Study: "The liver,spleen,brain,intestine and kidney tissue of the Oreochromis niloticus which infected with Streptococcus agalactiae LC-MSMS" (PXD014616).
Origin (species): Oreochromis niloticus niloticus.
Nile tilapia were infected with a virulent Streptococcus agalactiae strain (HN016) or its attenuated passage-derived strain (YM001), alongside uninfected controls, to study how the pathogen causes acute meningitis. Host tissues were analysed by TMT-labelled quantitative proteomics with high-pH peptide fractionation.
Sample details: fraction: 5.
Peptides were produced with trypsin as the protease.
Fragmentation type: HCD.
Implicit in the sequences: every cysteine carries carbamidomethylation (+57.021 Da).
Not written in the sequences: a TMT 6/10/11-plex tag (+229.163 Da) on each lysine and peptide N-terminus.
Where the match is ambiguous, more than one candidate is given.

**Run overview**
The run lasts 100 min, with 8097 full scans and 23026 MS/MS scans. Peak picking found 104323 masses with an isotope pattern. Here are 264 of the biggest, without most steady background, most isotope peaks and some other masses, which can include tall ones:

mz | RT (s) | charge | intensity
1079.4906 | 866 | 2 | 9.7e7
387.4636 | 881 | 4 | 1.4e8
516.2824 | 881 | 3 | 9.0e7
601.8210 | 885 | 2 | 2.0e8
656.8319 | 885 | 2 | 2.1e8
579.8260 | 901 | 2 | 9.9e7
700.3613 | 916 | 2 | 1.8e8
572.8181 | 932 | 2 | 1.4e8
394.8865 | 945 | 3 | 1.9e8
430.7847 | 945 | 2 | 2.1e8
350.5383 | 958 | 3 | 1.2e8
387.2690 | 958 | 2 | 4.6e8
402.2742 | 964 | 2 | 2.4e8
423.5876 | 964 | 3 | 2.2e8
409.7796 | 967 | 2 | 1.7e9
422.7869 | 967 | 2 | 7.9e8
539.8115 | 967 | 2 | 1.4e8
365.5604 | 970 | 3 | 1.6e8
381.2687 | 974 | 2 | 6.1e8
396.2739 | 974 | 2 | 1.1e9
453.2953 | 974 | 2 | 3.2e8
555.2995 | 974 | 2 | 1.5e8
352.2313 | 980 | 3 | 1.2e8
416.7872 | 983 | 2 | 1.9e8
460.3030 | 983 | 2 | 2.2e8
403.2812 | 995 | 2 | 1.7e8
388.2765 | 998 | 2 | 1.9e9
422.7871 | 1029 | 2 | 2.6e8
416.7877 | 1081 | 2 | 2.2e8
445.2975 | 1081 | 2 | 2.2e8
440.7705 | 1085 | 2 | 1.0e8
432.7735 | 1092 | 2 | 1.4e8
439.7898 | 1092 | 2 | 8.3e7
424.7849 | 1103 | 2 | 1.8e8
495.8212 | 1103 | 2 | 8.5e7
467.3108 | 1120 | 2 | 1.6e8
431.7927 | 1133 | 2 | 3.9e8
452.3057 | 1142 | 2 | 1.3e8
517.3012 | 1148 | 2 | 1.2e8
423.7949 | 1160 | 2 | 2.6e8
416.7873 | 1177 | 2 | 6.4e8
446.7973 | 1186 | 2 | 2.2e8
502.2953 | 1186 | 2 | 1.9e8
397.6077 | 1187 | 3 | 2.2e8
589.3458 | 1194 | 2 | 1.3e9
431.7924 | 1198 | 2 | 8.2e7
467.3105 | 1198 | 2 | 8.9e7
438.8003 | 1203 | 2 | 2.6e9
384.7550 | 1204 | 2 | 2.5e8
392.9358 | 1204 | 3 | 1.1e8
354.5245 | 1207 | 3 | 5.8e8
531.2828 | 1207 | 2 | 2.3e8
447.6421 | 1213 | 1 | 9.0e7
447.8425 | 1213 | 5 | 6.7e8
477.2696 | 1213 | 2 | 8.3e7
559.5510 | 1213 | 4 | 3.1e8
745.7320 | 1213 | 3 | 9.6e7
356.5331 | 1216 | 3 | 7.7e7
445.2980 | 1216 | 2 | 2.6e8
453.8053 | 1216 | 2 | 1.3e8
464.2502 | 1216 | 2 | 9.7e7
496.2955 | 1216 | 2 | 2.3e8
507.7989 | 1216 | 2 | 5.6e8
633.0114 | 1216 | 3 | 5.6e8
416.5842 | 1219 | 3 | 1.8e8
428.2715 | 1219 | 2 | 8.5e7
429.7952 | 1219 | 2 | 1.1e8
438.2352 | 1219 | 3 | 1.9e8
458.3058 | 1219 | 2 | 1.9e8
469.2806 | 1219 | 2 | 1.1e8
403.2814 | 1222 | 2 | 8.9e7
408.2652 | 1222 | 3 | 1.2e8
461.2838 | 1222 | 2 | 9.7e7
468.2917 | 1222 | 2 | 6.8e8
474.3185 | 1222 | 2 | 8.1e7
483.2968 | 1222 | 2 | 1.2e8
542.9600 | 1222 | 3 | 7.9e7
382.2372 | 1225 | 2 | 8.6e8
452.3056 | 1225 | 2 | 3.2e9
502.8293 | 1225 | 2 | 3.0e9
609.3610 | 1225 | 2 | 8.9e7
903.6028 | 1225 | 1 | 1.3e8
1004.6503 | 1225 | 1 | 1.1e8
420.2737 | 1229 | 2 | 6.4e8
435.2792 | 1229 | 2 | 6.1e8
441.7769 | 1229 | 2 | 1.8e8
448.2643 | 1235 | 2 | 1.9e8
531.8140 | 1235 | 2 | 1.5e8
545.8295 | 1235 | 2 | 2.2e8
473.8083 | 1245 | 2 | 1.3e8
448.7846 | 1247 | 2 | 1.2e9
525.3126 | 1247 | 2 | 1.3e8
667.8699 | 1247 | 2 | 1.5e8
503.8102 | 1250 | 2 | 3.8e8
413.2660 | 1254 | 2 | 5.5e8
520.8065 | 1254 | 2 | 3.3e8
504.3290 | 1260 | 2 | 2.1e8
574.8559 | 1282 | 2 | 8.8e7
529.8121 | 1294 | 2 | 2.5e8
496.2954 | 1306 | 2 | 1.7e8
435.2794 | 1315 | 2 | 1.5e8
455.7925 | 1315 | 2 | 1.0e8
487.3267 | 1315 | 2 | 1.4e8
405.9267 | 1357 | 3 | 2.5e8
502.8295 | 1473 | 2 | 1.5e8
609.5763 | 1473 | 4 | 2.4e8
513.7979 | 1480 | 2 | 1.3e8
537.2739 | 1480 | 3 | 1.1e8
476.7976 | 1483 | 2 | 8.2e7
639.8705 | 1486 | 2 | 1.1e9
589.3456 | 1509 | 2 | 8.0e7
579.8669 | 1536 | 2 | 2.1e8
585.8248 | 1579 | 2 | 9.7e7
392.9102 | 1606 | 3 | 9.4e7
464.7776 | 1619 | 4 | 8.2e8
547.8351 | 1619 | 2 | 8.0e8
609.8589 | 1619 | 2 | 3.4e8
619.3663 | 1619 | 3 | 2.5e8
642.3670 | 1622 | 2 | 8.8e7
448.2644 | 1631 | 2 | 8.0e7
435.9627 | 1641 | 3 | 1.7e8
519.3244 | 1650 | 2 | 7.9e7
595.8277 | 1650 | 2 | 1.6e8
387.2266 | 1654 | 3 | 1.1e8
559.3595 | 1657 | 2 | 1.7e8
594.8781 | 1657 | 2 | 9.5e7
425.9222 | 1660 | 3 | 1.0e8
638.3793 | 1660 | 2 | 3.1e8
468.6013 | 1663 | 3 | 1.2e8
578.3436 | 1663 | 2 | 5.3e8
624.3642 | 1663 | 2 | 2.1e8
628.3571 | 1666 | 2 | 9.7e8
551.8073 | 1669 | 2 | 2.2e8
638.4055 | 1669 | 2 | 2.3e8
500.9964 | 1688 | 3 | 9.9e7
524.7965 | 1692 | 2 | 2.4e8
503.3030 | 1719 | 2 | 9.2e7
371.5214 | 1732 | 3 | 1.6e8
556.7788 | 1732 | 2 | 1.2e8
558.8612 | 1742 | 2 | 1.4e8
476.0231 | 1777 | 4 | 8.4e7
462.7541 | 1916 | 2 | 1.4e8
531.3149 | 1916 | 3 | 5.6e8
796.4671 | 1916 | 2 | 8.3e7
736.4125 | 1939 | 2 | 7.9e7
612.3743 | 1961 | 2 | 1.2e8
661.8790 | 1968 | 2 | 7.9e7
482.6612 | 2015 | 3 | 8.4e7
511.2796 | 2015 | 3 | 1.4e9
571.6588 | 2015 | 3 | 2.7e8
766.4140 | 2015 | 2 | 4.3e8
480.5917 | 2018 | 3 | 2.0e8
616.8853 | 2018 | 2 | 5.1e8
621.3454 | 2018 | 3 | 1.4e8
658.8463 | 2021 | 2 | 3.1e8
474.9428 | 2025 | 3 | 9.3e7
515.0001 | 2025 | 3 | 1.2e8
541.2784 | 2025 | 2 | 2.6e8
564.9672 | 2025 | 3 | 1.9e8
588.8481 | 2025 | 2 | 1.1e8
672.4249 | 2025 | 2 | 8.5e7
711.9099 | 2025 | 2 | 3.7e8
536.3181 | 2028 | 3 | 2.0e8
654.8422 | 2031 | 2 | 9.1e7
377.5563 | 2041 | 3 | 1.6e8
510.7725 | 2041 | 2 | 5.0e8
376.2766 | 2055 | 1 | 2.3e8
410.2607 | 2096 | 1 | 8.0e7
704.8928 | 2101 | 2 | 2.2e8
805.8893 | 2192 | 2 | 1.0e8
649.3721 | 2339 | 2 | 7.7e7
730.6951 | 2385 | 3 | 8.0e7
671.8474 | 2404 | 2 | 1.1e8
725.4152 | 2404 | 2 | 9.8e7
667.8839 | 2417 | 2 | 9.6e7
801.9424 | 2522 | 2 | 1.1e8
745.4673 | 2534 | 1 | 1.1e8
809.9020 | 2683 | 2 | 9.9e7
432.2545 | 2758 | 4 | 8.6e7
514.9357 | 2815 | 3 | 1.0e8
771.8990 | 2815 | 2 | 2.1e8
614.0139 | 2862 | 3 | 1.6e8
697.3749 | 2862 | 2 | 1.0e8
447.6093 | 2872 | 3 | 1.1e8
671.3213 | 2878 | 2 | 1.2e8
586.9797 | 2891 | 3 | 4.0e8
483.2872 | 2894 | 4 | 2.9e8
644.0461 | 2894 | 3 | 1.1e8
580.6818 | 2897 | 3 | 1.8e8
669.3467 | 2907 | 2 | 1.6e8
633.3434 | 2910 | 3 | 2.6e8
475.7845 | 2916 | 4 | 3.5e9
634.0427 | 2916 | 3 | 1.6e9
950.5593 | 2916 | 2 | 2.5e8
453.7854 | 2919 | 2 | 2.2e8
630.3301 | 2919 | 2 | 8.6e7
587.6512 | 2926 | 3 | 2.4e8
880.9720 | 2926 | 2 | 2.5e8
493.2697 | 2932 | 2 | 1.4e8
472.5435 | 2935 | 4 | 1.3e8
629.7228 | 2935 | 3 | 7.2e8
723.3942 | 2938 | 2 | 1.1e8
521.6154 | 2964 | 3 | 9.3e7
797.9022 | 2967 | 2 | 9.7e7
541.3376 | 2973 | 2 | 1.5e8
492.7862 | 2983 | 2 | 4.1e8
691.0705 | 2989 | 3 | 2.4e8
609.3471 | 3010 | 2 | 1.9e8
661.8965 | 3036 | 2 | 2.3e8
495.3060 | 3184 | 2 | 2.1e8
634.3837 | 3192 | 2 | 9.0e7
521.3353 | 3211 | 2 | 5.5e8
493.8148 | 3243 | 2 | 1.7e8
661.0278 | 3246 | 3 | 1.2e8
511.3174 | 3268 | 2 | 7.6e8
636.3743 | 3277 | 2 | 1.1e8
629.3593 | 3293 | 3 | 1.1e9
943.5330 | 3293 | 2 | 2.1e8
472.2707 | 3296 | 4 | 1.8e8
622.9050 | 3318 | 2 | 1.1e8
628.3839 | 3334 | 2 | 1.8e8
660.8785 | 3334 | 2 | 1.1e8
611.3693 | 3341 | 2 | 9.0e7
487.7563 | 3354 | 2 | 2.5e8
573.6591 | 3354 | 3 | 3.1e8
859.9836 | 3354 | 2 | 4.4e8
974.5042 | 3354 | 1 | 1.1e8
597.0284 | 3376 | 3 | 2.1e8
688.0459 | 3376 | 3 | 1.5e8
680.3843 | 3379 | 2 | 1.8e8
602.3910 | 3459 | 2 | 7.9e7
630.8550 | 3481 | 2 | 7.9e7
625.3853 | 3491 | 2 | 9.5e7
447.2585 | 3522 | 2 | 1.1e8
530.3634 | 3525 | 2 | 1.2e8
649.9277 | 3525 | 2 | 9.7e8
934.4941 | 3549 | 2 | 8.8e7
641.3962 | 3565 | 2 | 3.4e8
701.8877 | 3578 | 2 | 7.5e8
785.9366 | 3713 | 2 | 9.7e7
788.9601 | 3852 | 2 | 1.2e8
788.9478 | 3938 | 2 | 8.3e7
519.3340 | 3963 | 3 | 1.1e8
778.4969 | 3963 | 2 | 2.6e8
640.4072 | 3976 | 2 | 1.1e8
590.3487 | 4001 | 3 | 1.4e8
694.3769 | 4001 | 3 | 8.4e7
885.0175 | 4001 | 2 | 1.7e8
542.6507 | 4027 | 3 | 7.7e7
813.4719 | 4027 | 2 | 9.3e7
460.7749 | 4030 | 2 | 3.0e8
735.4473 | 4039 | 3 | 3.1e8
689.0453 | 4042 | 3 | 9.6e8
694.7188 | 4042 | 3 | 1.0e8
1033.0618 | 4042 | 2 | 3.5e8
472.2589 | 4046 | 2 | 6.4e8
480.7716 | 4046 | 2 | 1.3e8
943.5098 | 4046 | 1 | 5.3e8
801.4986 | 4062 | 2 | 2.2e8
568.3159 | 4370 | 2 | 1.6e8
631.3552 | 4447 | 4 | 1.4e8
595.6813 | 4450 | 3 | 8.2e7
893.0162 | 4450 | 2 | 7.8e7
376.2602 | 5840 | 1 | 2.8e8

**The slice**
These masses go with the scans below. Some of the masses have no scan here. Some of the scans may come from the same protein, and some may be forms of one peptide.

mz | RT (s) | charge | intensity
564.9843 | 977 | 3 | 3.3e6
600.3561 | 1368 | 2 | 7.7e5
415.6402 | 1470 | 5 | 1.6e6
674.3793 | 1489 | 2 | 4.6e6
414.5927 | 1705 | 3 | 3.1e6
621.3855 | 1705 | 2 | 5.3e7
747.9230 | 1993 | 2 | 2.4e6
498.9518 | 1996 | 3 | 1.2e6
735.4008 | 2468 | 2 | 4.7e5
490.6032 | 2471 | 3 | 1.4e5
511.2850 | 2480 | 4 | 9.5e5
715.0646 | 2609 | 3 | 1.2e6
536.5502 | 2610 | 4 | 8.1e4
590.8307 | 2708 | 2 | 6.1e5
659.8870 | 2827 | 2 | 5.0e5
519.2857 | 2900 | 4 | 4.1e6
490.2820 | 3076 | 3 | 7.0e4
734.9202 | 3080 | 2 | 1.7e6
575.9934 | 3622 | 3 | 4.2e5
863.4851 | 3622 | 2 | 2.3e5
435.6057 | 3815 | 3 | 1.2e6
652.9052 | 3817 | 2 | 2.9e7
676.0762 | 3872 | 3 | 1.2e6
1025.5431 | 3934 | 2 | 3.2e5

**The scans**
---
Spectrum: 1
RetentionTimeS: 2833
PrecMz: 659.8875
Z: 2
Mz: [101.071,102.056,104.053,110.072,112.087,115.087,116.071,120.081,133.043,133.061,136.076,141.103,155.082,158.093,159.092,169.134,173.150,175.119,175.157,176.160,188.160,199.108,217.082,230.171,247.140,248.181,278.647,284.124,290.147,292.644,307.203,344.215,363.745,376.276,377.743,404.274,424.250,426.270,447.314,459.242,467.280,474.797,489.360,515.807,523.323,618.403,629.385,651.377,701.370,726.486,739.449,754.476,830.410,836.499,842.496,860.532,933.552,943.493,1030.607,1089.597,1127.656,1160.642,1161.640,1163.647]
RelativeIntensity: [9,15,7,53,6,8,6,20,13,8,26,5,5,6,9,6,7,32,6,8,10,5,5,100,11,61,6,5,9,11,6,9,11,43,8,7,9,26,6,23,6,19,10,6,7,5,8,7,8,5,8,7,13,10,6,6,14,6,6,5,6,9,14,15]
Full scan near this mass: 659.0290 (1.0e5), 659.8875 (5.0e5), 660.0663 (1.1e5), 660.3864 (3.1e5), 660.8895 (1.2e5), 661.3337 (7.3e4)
ID: NDIEELK (more likely than not, 75%)
From: Aminoacyl tRNA synthetase complex interacting multifunctional protein 1a (AIMP1, I3KLT7), if the peptide is right
Peaks accounted for: immonium E 102.056, whole tag 230.171, b(1) 344.215, y(1) 376.276, b(2) 459.242, y(2) 489.360, y(3) 618.403, parent-17(2+) 651.377, b(4) 701.370, b(5) 830.410, y(5) 860.532, b(6) 943.493

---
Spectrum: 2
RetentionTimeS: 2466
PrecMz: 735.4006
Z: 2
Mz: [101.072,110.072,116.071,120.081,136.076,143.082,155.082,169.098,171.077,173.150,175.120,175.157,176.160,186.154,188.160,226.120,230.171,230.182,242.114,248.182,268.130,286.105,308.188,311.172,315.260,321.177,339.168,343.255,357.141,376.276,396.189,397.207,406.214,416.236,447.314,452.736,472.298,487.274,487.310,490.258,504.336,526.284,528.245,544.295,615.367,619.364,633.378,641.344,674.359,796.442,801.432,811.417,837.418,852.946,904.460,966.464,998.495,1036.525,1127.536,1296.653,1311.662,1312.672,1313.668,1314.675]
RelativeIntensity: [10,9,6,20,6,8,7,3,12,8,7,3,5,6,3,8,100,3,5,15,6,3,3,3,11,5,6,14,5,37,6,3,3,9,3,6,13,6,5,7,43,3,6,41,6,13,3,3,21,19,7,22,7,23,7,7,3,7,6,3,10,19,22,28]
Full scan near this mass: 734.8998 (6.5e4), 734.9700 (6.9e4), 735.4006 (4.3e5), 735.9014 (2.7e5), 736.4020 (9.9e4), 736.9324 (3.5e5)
ID: LESDYEQK (almost certain, 99%)
From: Diaphanous related formin 1 (DIAPH1, A0A669CCH9)
Peaks accounted for: immonium Q 101.072, immonium Y 136.076, whole tag 230.171, a(1) 315.260, b(1) 343.255, y(1) 376.276, b(2) 472.298, y(2)-17 487.310, y(2) 504.336, y(3)-18 615.367, y(3) 633.378, b(4) 674.359, y(4) 796.442, b(5) 837.418, b(6) 966.464, y(6) 998.495, y(7) 1127.536

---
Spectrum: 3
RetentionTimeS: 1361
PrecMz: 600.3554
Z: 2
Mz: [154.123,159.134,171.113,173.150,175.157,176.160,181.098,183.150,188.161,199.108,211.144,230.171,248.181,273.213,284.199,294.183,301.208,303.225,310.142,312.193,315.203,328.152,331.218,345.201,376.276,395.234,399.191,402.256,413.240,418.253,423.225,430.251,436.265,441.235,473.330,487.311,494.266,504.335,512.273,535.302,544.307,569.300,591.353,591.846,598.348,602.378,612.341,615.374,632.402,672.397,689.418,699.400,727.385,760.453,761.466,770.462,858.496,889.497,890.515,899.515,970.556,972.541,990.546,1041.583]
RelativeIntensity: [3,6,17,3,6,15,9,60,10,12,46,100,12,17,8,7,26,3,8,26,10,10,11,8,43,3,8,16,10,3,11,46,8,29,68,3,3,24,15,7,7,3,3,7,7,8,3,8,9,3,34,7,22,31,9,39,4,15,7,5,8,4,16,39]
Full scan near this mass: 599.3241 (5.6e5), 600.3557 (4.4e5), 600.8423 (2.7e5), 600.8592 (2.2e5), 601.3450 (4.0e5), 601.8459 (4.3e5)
ID: AEPAEPK (almost certain, 98%)
From: Microtubule-associated protein 1Aa (A0A669E0W8)
Peaks accounted for: whole tag 230.171, a(1) 273.213, b(1) 301.208, y(1) 376.276, a(2) 402.256, b(2) 430.251, y(2) 473.330, parent-18(2+) 591.353, parent-17(2+) 591.846, y(3) 602.378, b(5) 727.385, y(5) 770.462, y(6) 899.515

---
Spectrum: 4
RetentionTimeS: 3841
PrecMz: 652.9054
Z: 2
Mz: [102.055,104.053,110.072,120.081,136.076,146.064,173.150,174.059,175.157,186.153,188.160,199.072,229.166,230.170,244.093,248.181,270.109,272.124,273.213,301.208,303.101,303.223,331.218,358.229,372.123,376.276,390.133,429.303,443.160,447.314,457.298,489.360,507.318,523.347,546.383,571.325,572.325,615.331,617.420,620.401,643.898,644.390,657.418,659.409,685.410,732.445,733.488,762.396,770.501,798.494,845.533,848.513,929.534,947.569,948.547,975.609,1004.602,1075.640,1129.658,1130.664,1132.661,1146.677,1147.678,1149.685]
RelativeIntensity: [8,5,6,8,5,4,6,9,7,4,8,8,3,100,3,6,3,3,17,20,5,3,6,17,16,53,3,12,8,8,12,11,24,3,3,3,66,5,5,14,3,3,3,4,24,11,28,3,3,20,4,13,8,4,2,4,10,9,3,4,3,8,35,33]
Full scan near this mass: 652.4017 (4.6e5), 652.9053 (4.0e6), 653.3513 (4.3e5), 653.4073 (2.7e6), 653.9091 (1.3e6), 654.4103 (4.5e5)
ID: AGVDLLMK (almost certain, 99%)
From: Actin-related protein 2/3 complex subunit 5 (LOC100702953, A0A669EZ76)
Peaks accounted for: immonium M 104.053, whole tag 230.170, internal-GVD 272.124, a(1) 273.213, b(1) 301.208, b(2) 358.229, y(1) 376.276, a(3) 429.303, b(3) 457.298, y(2) 507.318, b(4) 572.325, y(3) 620.401, parent-18(2+) 643.898, parent-17(2+) 644.390, a(5) 657.418, b(5) 685.410, y(4) 733.488, a(6) 770.501, b(6) 798.494, y(5) 848.513, b(7) 929.534, y(7) 1004.602

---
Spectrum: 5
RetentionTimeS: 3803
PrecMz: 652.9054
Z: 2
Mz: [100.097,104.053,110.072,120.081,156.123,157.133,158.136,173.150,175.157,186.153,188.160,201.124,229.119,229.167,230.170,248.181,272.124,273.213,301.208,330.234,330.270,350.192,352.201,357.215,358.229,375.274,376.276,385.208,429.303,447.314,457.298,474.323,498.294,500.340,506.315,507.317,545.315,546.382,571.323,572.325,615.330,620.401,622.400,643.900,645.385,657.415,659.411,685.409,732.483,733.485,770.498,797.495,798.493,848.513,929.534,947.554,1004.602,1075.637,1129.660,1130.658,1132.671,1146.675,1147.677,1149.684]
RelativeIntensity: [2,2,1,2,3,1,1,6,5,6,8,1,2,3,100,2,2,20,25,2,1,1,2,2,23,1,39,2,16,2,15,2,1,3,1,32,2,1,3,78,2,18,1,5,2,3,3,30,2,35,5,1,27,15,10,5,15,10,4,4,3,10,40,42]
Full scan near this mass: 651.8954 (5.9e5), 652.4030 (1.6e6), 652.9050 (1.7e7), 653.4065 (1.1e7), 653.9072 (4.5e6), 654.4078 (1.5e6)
Same precursor as scan 4. Recurring here: scan 4's b(6), b(7), y(1), y(2), y(3), y(4), y(5) and y(7).
ID: AGVDLLMK (almost certain, 99%)
From: Actin-related protein 2/3 complex subunit 5 (LOC100702953, A0A669EZ76)
Peaks accounted for: immonium M 104.053, internal-DL-28 201.124, internal-DL 229.119, whole tag 230.170, internal-GVD 272.124, a(1) 273.213, b(1) 301.208, a(2) 330.234, b(2) 358.229, y(1) 376.276, internal-GVDL 385.208, a(3) 429.303, b(3) 457.298, y(2) 507.317, b(4) 572.325, y(3) 620.401, parent-18(2+) 643.900, a(5) 657.415, b(5) 685.409, y(4) 733.485, a(6) 770.498, b(6) 798.493, y(5) 848.513, b(7) 929.534, y(7) 1004.602

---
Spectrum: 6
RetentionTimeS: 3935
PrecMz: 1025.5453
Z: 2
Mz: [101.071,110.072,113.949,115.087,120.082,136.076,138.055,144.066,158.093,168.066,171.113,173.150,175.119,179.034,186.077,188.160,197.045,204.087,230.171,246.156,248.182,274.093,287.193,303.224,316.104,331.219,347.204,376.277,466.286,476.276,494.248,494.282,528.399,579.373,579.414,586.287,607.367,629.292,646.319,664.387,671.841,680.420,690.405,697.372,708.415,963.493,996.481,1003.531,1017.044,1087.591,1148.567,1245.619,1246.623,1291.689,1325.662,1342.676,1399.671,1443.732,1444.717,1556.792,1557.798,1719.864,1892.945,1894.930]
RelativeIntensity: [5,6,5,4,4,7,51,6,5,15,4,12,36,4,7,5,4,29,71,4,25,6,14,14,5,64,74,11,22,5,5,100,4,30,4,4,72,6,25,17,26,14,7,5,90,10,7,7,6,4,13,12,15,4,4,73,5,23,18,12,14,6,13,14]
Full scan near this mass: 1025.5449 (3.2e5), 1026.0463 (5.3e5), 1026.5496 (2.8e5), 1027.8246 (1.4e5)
ID: TYITPPGQGFLPSDTAR (almost certain, 99%)
From: N(6)-L-threonylcarbamoyladenine synthase (OSGEP, I3K266)
Peaks accounted for: immonium Q 101.071, immonium F 120.082, immonium Y 136.076, y(1)-17 158.093, y(1) 175.119, whole tag 230.171, y(2) 246.156, a(1) 303.224, b(1) 331.219, y(3) 347.204, a(2) 466.286, b(2)-18 476.276, b(2) 494.282, a(3) 579.373, b(3) 607.367, y(6)-17 629.292, y(6) 646.319, y(13)(2+) 671.841, a(4) 680.420, b(4)-18 690.405, b(4) 708.415, y(9) 963.493, b(8) 1087.591, y(11) 1148.567, y(12) 1245.619, y(12)+i 1246.623, b(10) 1291.689, y(13)-17 1325.662, y(13) 1342.676, y(14) 1443.732, y(16) 1719.864

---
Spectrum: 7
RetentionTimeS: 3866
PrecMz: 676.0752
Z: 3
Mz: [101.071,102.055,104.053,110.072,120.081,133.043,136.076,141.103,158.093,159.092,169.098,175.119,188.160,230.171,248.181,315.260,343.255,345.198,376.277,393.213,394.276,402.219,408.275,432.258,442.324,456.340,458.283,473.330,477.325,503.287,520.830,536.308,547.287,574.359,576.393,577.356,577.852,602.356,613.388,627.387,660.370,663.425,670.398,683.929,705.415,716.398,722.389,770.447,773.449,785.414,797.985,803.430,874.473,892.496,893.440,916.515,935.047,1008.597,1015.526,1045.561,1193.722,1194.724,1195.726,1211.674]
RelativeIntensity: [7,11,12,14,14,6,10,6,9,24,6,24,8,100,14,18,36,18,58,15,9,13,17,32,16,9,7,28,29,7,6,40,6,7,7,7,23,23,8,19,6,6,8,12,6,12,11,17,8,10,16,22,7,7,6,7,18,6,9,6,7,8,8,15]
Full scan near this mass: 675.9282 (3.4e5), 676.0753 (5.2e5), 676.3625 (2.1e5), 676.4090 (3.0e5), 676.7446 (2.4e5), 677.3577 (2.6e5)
ID: DLKPQNVLIDVTGR (almost certain, 99%)
From: Uncharacterized protein (LOC106097570, A0A669AX78)
Peaks accounted for: immonium Q 101.071, y(1)-17 158.093, y(1) 175.119, whole tag 230.171, b(1) 345.198, b(3)(2+) 408.275, y(4) 432.258, b(2) 458.283, b(5)(2+) 520.830, y(5) 547.287, b(6)(2+) 577.852, b(7)(2+) 627.387, y(6) 660.370, parent-17(3+) 670.398, b(8)(2+) 683.929, y(7) 773.449, b(10)(2+) 797.985, y(11) 1211.674

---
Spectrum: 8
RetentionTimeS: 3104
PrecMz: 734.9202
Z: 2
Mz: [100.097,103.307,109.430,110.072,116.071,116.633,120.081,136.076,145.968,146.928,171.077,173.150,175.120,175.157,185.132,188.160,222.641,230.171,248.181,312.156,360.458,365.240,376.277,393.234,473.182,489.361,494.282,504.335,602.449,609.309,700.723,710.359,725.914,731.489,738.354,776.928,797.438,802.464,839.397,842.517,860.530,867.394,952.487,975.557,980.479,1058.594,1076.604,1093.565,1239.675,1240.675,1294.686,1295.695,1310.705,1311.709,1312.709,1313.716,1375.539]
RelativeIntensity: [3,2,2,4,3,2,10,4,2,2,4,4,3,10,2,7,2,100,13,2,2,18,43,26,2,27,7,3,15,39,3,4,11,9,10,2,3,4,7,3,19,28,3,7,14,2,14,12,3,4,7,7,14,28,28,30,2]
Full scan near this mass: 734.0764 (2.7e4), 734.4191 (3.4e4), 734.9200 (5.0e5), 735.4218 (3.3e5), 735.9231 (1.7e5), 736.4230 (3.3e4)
ID: YTDEEILK (almost certain, 99%)
From: Matrin-type domain-containing protein (A0A669DLF6)
Peaks accounted for: immonium Y 136.076, whole tag 230.171, a(1) 365.240, y(1) 376.277, b(1) 393.234, y(2) 489.361, b(2) 494.282, y(3) 602.449, b(3) 609.309, a(4) 710.359, parent-18(2+) 725.914, y(4) 731.489, b(4) 738.354, a(5) 839.397, y(5)-18 842.517, y(5) 860.530, b(5) 867.394, a(6) 952.487, y(6) 975.557, b(6) 980.479, y(7)-18 1058.594, y(7) 1076.604, b(7) 1093.565

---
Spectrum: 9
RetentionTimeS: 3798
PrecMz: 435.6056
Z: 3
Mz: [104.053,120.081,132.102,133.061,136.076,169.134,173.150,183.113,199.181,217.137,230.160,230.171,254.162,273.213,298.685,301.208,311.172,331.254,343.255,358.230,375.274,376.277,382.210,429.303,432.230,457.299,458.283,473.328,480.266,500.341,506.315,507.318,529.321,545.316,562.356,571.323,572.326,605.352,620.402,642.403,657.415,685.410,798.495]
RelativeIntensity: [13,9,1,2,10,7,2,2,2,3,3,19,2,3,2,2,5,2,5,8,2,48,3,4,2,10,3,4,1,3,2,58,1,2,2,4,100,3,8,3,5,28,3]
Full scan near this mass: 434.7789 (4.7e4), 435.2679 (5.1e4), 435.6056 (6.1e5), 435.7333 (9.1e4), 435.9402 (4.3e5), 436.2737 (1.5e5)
Same neutral mass as scan 4, in a different charge state. The peaks in common include that scan's b(2), b(3), b(4), b(5), b(6), y(1), y(2) and y(3).
ID: AGVDLLMK (almost certain, 99%)
From: Actin-related protein 2/3 complex subunit 5 (LOC100702953, A0A669EZ76)
Peaks accounted for: immonium M 104.053, whole tag 230.171, y(2)(2+) 254.162, a(1) 273.213, b(1) 301.208, b(2) 358.230, y(1) 376.277, a(3) 429.303, b(3) 457.299, y(2) 507.318, b(4) 572.326, y(3) 620.402, a(5) 657.415, b(5) 685.410, b(6) 798.495

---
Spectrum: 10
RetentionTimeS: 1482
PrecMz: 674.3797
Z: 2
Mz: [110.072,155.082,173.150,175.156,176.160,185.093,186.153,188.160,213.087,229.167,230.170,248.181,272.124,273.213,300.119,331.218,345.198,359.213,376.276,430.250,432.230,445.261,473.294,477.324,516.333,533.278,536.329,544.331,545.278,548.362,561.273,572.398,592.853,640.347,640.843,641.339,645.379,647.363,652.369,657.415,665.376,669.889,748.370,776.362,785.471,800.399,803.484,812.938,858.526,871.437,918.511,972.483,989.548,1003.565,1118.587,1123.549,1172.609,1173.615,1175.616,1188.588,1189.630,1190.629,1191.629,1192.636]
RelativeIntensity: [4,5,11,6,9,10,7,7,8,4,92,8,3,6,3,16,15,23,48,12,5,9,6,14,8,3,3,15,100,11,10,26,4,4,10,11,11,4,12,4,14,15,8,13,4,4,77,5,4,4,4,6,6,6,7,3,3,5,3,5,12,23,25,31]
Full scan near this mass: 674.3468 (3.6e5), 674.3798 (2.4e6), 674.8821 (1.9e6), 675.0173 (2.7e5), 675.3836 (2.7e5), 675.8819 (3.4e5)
ID: EADPSAATK (almost certain, 99%)
From: Calcyclin-binding protein (CACYBP, I3JUC0)
Peaks accounted for: whole tag 230.170, internal-DPS 300.119, a(1) 331.218, b(1) 359.213, y(1) 376.276, b(2) 430.250, y(2) 477.324, b(3) 545.278, y(3) 548.362, parent-18(2+) 665.376, y(6)-18 785.471, b(6) 800.399, y(6) 803.484, b(7) 871.437, y(7) 918.511, b(8) 972.483, y(8) 989.548

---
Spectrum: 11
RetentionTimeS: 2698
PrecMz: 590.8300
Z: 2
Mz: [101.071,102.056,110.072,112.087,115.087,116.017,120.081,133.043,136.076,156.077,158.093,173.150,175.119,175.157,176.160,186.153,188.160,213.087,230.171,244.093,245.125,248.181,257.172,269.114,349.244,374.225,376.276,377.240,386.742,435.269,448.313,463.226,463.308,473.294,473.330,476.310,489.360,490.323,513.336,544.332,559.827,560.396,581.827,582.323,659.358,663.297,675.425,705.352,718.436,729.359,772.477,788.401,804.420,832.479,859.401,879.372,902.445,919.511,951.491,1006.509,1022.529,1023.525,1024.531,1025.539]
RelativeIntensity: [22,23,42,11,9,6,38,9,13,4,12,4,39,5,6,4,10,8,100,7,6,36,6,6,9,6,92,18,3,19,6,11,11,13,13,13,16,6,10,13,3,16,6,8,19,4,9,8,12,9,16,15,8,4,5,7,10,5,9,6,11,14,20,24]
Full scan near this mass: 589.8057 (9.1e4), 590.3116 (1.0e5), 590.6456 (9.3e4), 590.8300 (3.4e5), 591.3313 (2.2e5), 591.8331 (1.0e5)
ID: FVLENSSR (almost certain, 99%)
From: a variant or close relative of Engulfment and cell motility 1 (ELMO1, A0A669B917)
Peaks accounted for: immonium E 102.056, immonium R-17 112.087, immonium F 120.081, y(1)-17 158.093, y(1) 175.119, whole tag 230.171, y(2)-17 245.125, a(1) 349.244, b(1) 377.240, a(2) 448.313, y(4) 463.226, b(2) 476.310, parent-18(2+) 581.827, parent-17(2+) 582.323, y(6) 705.352, b(4) 718.436, y(7) 804.420, b(5) 832.479, b(6) 919.511
Probably co-isolated: GSVADENPPDALK (3+), giving b(2) 374.225, y(1) 376.276, b(3) 473.294, y(2) 489.360, b(4) 544.332, y(3) 560.396, b(5) 659.358, y(4) 675.425, y(5) 772.477, b(6) 788.401, b(7) 902.445

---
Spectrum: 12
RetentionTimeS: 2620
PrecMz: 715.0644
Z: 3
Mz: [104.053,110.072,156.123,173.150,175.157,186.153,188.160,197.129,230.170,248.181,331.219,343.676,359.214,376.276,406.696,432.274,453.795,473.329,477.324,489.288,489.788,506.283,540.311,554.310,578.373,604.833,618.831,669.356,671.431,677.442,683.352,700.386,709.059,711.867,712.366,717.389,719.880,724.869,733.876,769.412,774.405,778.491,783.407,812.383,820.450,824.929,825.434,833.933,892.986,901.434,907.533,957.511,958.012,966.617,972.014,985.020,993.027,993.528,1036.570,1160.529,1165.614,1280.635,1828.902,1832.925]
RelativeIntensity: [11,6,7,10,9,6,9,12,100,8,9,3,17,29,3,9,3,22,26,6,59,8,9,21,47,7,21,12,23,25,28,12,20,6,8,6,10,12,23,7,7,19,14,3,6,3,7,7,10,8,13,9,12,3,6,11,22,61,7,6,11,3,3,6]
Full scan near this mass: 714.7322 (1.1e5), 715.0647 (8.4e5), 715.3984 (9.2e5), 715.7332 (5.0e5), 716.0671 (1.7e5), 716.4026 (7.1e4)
ID: EFKDEEETVTTK (almost certain, 99%)
From: Clathrin interactor 1b (LOC100690198, I3JPV2)
Peaks accounted for: whole tag 230.170, a(1) 331.219, b(1) 359.214, y(1) 376.276, b(3)(2+) 432.274, y(2) 477.324, b(4)(2+) 489.788, b(2) 506.283, b(5)(2+) 554.310, y(3) 578.373, b(6)(2+) 618.831, y(4) 677.442, b(7)(2+) 683.352, parent-18(3+) 709.059, b(8)-18(2+) 724.869, b(8)(2+) 733.876, b(9)-18(2+) 774.405, y(5) 778.491, b(9)(2+) 783.407, b(10)-18(2+) 824.929, b(10)(2+) 833.933, y(11)(2+) 892.986, y(6) 907.533, y(7) 1036.570, y(8) 1165.614, y(9) 1280.635

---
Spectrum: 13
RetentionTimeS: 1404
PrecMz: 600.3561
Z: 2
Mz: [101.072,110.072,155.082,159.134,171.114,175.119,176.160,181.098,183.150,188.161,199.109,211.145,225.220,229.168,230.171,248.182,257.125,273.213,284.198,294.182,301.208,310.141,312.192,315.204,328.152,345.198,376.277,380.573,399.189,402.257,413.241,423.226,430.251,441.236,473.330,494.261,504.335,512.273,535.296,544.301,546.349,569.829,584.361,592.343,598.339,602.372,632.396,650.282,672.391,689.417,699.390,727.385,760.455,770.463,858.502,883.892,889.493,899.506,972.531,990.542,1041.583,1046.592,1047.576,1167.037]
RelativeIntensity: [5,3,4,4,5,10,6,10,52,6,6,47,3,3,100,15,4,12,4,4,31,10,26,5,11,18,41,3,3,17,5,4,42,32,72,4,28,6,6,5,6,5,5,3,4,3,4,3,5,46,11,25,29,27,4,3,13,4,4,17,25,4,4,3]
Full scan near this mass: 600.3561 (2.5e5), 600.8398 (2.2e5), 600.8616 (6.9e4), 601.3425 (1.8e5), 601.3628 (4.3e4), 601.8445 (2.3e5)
Same precursor as scan 3. Recurring here: that scan's b(1), b(2), b(5), y(1), y(2), y(3), y(5) and y(6).
ID: AEPAEPK (highly likely, 95%)
From: Microtubule-associated protein 1Aa (A0A669E0W8)
Peaks accounted for: whole tag 230.171, a(1) 273.213, b(1) 301.208, y(1) 376.277, a(2) 402.257, b(2) 430.251, y(2) 473.330, y(3)-18 584.361, b(4) 598.339, y(3) 602.372, a(5) 699.390, b(5) 727.385, y(5) 770.463, y(6) 899.506

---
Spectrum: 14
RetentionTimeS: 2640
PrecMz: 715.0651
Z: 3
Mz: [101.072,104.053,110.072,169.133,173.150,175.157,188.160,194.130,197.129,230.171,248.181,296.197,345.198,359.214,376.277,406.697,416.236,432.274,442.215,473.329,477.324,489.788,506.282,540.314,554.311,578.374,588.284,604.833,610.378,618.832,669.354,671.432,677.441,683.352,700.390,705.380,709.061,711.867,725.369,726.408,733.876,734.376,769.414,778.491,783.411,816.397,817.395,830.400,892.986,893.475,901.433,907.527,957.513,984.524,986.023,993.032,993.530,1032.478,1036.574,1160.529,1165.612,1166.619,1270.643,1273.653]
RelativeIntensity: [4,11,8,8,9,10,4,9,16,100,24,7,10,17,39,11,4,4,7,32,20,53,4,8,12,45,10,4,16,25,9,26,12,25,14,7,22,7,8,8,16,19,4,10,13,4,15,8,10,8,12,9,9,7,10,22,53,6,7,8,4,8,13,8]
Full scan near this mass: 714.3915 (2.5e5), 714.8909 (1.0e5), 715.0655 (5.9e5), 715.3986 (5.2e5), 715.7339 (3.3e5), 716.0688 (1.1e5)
The same precursor as scan 12 and at about the same time. Recurring here: scan 12's y(2), y(3), y(4), y(5), y(6), y(7), y(8) and y(11)(2+).
ID: EFKDEEETVTTK (almost certain, 99%)
From: Clathrin interactor 1b (LOC100690198, I3JPV2)
Peaks accounted for: whole tag 230.171, b(1) 359.214, y(1) 376.277, b(3)(2+) 432.274, y(2) 477.324, b(4)(2+) 489.788, b(2) 506.282, b(5)(2+) 554.311, y(3) 578.374, b(6)(2+) 618.832, y(4) 677.441, b(7)(2+) 683.352, parent-18(3+) 709.061, b(8)-17(2+) 725.369, b(8)(2+) 733.876, b(8)(2+)+i 734.376, y(5) 778.491, b(9)(2+) 783.411, y(11)(2+) 892.986, y(6) 907.527, y(7) 1036.574, y(8) 1165.612

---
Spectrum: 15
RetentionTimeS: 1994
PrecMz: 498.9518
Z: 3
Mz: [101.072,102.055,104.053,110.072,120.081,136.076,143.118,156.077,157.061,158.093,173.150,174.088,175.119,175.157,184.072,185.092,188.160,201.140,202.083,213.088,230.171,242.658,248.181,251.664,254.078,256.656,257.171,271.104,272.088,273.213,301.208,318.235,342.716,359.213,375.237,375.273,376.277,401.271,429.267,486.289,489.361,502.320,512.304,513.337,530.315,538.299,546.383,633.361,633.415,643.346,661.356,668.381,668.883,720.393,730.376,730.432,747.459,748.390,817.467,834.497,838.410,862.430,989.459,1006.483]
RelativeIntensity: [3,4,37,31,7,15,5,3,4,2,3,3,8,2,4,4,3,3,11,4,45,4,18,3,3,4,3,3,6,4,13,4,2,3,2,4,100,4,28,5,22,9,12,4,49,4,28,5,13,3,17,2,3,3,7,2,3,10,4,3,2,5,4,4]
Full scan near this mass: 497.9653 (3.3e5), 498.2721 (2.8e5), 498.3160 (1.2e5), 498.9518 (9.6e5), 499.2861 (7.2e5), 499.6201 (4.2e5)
ID: AQTMSNSGIK (almost certain, 99%)
From: Aminoacyl tRNA synthetase complex interacting multifunctional protein 1a (AIMP1, I3KLT7)
Peaks accounted for: immonium Q 101.072, immonium M 104.053, internal-SN-28 174.088, internal-SN-18 184.072, internal-SN 202.083, whole tag 230.171, a(1) 273.213, b(1) 301.208, y(1) 376.277, a(2) 401.271, b(2) 429.267, y(2) 489.361, a(3) 502.320, b(3)-18 512.304, b(3) 530.315, y(3) 546.383, a(4) 633.361, y(4) 633.415, b(4)-18 643.346, b(4) 661.356, a(5) 720.393, b(5)-18 730.376, y(5)-17 730.432, y(5) 747.459, b(5) 748.390, y(6)-17 817.467, y(6) 834.497, b(6) 862.430, b(8)-17 989.459, b(8) 1006.483

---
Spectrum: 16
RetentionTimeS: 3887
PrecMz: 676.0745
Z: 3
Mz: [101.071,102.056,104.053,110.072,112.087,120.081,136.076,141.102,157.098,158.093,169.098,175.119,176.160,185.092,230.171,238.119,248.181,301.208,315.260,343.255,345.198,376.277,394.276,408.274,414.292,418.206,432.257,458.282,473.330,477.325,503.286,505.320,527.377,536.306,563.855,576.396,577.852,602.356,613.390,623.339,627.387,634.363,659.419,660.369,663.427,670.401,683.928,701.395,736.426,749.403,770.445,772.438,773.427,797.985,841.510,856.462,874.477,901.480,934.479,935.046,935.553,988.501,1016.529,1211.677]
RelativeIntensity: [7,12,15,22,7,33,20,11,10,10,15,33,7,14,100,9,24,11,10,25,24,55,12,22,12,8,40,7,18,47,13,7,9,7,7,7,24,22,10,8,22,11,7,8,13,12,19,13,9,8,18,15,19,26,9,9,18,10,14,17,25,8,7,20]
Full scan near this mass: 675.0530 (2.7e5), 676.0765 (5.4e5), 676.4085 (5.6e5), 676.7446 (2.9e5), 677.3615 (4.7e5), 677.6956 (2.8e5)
The same precursor as scan 7 and at about the same time. Shared peaks include that scan's b(6)(2+), b(7)(2+), b(8)(2+), b(10)(2+), y(1), y(4), y(6) and y(11).
ID: DLKPQNVLIDVTGR (almost certain, 99%)
From: Uncharacterized protein (LOC106097570, A0A669AX78)
Peaks accounted for: immonium Q 101.071, immonium R-17 112.087, y(1)-17 158.093, y(1) 175.119, whole tag 230.171, b(1) 345.198, b(3)(2+) 408.274, y(4) 432.257, b(2) 458.282, b(6)(2+) 577.852, b(7)(2+) 627.387, y(6) 660.369, parent-17(3+) 670.401, b(8)(2+) 683.928, b(10)(2+) 797.985, y(13)(2+) 841.510, y(11) 1211.677

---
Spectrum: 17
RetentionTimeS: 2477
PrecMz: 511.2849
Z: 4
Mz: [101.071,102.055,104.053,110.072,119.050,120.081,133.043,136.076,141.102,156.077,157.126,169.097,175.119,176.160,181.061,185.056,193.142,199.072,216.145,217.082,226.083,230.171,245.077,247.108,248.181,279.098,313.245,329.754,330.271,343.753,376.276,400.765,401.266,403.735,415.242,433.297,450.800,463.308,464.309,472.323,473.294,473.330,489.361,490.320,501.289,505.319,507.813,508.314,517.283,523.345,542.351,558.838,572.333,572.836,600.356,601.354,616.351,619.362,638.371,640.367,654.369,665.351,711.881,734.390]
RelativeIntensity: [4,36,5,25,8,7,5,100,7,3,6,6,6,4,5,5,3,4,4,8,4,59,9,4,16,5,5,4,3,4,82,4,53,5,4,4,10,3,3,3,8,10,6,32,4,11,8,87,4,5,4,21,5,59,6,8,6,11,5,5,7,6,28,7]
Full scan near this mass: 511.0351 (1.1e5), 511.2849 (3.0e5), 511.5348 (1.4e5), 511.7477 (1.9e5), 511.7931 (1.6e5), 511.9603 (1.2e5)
ID: KVDVDEYDENK at M+1 (almost certain, 99%)
From: Actin-related protein 2/3 complex subunit 5 (LOC100702953, A0A669EZ76)
Peaks accounted for: immonium E 102.055, immonium Y 136.076, internal-DE-28 217.082, whole tag 230.171, internal-DE 245.077, internal-YD 279.098, b(2)(2+) 343.753, y(1) 376.276, b(3)(2+) 401.266, b(4)(2+) 450.800, y(2)-17 473.294, y(2) 490.320, b(5)(2+) 508.314, b(6)(2+) 572.836, y(3)-18 601.354, y(3) 619.362, b(7)(2+) 654.369, b(8)(2+) 711.881, y(4) 734.390

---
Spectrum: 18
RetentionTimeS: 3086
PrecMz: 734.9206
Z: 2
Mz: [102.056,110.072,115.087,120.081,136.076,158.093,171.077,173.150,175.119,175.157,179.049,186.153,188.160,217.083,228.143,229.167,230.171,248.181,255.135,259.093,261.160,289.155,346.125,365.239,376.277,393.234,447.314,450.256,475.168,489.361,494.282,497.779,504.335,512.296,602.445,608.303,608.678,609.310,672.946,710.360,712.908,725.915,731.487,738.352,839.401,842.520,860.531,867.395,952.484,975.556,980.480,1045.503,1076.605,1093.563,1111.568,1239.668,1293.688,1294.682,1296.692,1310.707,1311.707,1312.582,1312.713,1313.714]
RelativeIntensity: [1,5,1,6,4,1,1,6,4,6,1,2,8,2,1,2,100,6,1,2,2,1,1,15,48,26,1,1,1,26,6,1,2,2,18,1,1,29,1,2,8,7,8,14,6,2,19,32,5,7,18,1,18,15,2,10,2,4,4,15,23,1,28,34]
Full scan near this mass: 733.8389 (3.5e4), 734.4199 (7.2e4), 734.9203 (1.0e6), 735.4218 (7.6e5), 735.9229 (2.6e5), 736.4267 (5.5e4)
The same precursor as scan 8 and at about the same time. The peaks in common include that scan's b(7), y(1), y(2), y(3), y(4), y(5), y(6) and y(7).
ID: YTDEEILK (almost certain, 99%)
From: Matrin-type domain-containing protein (A0A669DLF6)
Peaks accounted for: immonium E 102.056, immonium Y 136.076, internal-TD 217.083, whole tag 230.171, internal-EE 259.093, internal-TDE 346.125, a(1) 365.239, y(1) 376.277, b(1) 393.234, internal-TDEE 475.168, y(2) 489.361, b(2) 494.282, y(3) 602.445, b(3) 609.310, a(4) 710.360, parent-18(2+) 725.915, y(4) 731.487, b(4) 738.352, a(5) 839.401, y(5)-18 842.520, y(5) 860.531, b(5) 867.395, a(6) 952.484, y(6) 975.556, b(6) 980.480, y(7) 1076.605, b(7) 1093.563

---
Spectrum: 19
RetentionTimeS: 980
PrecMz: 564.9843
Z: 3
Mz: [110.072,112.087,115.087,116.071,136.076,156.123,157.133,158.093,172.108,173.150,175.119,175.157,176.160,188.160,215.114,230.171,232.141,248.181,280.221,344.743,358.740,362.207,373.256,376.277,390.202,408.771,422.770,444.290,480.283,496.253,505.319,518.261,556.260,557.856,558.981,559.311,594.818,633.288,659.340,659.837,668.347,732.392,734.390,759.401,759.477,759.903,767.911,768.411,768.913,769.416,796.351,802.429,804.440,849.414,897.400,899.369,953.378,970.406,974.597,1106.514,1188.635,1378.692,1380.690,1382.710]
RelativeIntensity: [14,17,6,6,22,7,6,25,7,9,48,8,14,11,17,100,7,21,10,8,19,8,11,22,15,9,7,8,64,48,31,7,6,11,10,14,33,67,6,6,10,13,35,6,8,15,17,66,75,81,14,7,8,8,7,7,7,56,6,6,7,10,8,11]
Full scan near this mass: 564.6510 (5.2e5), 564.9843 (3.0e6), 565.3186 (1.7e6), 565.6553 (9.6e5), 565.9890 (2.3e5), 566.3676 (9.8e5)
ID: KEQDGGDEK (almost certain, 99%)
From: Diaphanous related formin 1 (DIAPH1, A0A669CCH9)
Peaks accounted for: whole tag 230.171, b(2)(2+) 358.740, y(1) 376.277, b(3)(2+) 422.770, b(4)(2+) 480.283, y(2) 505.319, parent-18(3+) 558.981, parent-17(3+) 559.311, b(7)(2+) 594.818, b(8)(2+) 659.340, b(8)(2+)+i 659.837, y(5) 734.390, y(6) 849.414, y(8) 1106.514, b(7) 1188.635
Probably co-isolated: CQDYTGR (2+), giving y(1) 175.119, y(2) 232.141, y(4) 496.253, b(2) 518.261, b(3) 633.288, b(4) 796.351, b(5) 897.400

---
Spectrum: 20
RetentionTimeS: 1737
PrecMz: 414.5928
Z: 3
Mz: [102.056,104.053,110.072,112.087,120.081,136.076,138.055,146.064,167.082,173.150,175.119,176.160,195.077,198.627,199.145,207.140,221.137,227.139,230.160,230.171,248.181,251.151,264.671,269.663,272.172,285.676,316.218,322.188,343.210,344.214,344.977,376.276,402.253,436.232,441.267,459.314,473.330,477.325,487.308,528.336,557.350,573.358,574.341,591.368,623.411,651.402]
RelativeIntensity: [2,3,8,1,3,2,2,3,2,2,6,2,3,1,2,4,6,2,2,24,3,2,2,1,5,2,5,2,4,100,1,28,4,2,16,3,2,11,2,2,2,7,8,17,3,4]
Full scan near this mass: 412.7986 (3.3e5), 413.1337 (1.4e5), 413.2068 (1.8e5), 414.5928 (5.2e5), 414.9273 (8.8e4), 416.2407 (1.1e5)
ID: NPPINTK (almost certain, 99%)
From: Actin-related protein 2/3 complex subunit 5 (LOC100702953, A0A669EZ76)
Peaks accounted for: y(2)-18(2+) 230.160, whole tag 230.171, a(1) 316.218, b(1) 344.214, y(1) 376.276, b(2) 441.267, y(2)-18 459.314, y(2) 477.325, y(3)-18 573.358, y(3)-17 574.341, y(3) 591.368, a(4) 623.411, b(4) 651.402

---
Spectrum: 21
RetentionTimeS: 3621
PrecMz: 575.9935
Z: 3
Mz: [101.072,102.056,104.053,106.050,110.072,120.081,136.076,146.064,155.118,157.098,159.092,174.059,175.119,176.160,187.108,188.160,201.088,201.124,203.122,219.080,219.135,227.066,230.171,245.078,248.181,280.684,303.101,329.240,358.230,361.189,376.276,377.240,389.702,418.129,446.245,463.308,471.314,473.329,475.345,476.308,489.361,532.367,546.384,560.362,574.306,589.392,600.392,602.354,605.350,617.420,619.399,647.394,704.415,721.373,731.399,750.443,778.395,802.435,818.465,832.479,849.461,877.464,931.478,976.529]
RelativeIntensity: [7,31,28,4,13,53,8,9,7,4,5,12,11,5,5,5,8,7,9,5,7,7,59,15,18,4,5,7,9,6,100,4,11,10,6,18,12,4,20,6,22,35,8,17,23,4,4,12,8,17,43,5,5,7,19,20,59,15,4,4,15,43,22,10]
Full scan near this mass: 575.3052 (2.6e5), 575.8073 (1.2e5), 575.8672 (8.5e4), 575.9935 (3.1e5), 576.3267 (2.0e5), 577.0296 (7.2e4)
ID: SEQFGVVMSGVK (almost certain, 99%)
From: Diaphanous related formin 1 (DIAPH1, A0A669CCH9)
Peaks accounted for: immonium Q 101.072, immonium E 102.056, immonium M 104.053, immonium F 120.081, internal-GV 157.098, internal-MS 219.080, whole tag 230.171, y(1) 376.276, b(2) 446.245, y(2) 475.345, y(3) 532.367, b(3) 574.306, y(4) 619.399, b(4) 721.373, y(5) 750.443, b(5) 778.395, y(6)-17 832.479, b(6) 877.464, b(7) 976.529

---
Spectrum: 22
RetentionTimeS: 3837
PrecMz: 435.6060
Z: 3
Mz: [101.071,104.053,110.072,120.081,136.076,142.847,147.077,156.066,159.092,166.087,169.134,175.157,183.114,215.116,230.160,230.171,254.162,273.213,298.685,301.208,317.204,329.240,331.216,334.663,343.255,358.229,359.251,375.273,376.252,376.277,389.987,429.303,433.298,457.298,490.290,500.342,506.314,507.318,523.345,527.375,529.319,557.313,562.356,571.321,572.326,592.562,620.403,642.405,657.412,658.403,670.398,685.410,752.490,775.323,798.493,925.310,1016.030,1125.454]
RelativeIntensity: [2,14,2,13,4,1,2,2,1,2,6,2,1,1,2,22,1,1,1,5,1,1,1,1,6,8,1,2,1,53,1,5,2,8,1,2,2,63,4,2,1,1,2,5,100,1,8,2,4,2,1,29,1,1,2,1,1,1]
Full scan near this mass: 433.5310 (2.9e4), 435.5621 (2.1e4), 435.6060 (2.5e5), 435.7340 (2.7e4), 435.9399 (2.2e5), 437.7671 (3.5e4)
Same neutral mass as scan 4, in a different charge state and at about the same time. The peaks in common include scan 4's b(2), b(3), b(4), b(5), b(6), y(1), y(2) and y(3).
ID: AGVDLLMK (almost certain, 99%)
From: Actin-related protein 2/3 complex subunit 5 (LOC100702953, A0A669EZ76)
Peaks accounted for: immonium M 104.053, whole tag 230.171, y(2)(2+) 254.162, a(1) 273.213, b(1) 301.208, b(2) 358.229, y(1)-17 359.251, y(1) 376.277, a(3) 429.303, b(3) 457.298, y(2)-17 490.290, y(2) 507.318, b(4) 572.326, y(3) 620.403, a(5) 657.412, b(5) 685.410, b(6) 798.493

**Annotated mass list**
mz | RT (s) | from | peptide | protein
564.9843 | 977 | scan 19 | KEQDGGDEK | DIAPH1
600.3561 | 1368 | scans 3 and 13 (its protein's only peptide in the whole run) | AEPAEPK | Microtubule-associated protein 1Aa (A0A669E0W8) (rests on one peptide)
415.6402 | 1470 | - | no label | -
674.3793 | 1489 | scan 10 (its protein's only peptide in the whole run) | EADPSAATK | CACYBP (rests on one peptide)
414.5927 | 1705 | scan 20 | NPPINTK | Actin-related protein 2/3 complex subunit 5 (A0A669EZ76)
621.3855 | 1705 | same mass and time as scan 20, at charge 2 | NPPINTK | Actin-related protein 2/3 complex subunit 5 (A0A669EZ76)
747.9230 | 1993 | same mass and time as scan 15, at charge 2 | AQTMSNSGIK | AIMP1
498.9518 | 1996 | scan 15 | AQTMSNSGIK | AIMP1
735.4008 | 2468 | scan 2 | LESDYEQK | DIAPH1
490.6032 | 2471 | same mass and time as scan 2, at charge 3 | LESDYEQK | DIAPH1
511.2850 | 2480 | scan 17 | KVDVDEYDENK at M+1 | Actin-related protein 2/3 complex subunit 5 (A0A669EZ76)
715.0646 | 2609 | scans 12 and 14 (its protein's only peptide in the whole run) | EFKDEEETVTTK | Clathrin interactor 1b (I3JPV2) (rests on one peptide)
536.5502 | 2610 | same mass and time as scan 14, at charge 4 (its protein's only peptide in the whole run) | EFKDEEETVTTK | Clathrin interactor 1b (I3JPV2) (rests on one peptide)
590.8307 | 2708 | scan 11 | FVLENSSR | a variant or close relative of ELMO1
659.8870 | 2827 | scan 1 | NDIEELK (uncertain) | AIMP1, if the peptide is right
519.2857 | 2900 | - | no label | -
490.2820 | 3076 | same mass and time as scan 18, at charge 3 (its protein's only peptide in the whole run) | YTDEEILK | Matrin-type domain-containing protein (A0A669DLF6) (rests on one peptide)
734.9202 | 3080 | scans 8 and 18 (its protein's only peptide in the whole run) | YTDEEILK | Matrin-type domain-containing protein (A0A669DLF6) (rests on one peptide)
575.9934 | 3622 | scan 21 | SEQFGVVMSGVK | DIAPH1
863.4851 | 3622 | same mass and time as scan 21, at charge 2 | SEQFGVVMSGVK | DIAPH1
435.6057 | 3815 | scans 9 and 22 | AGVDLLMK | Actin-related protein 2/3 complex subunit 5 (A0A669EZ76)
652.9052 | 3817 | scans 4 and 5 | AGVDLLMK | Actin-related protein 2/3 complex subunit 5 (A0A669EZ76)
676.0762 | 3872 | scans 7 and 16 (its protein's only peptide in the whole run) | DLKPQNVLIDVTGR | Uncharacterized protein (A0A669AX78) (rests on one peptide)
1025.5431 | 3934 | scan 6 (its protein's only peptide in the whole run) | TYITPPGQGFLPSDTAR | OSGEP (rests on one peptide)

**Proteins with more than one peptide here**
- Scans 2, 19 and 21: 3 peptides of Diaphanous related formin 1 (DIAPH1, A0A669CCH9). These scans cover residues 421-428, 668-676 and 758-769 of its 1142 residues.
- Scans 4, 5, 9, 17, 20 and 22: 3 peptides of Actin-related protein 2/3 complex subunit 5 (LOC100702953, A0A669EZ76). These scans cover residues 25-35, 73-79 and 113-120 of its 163 residues.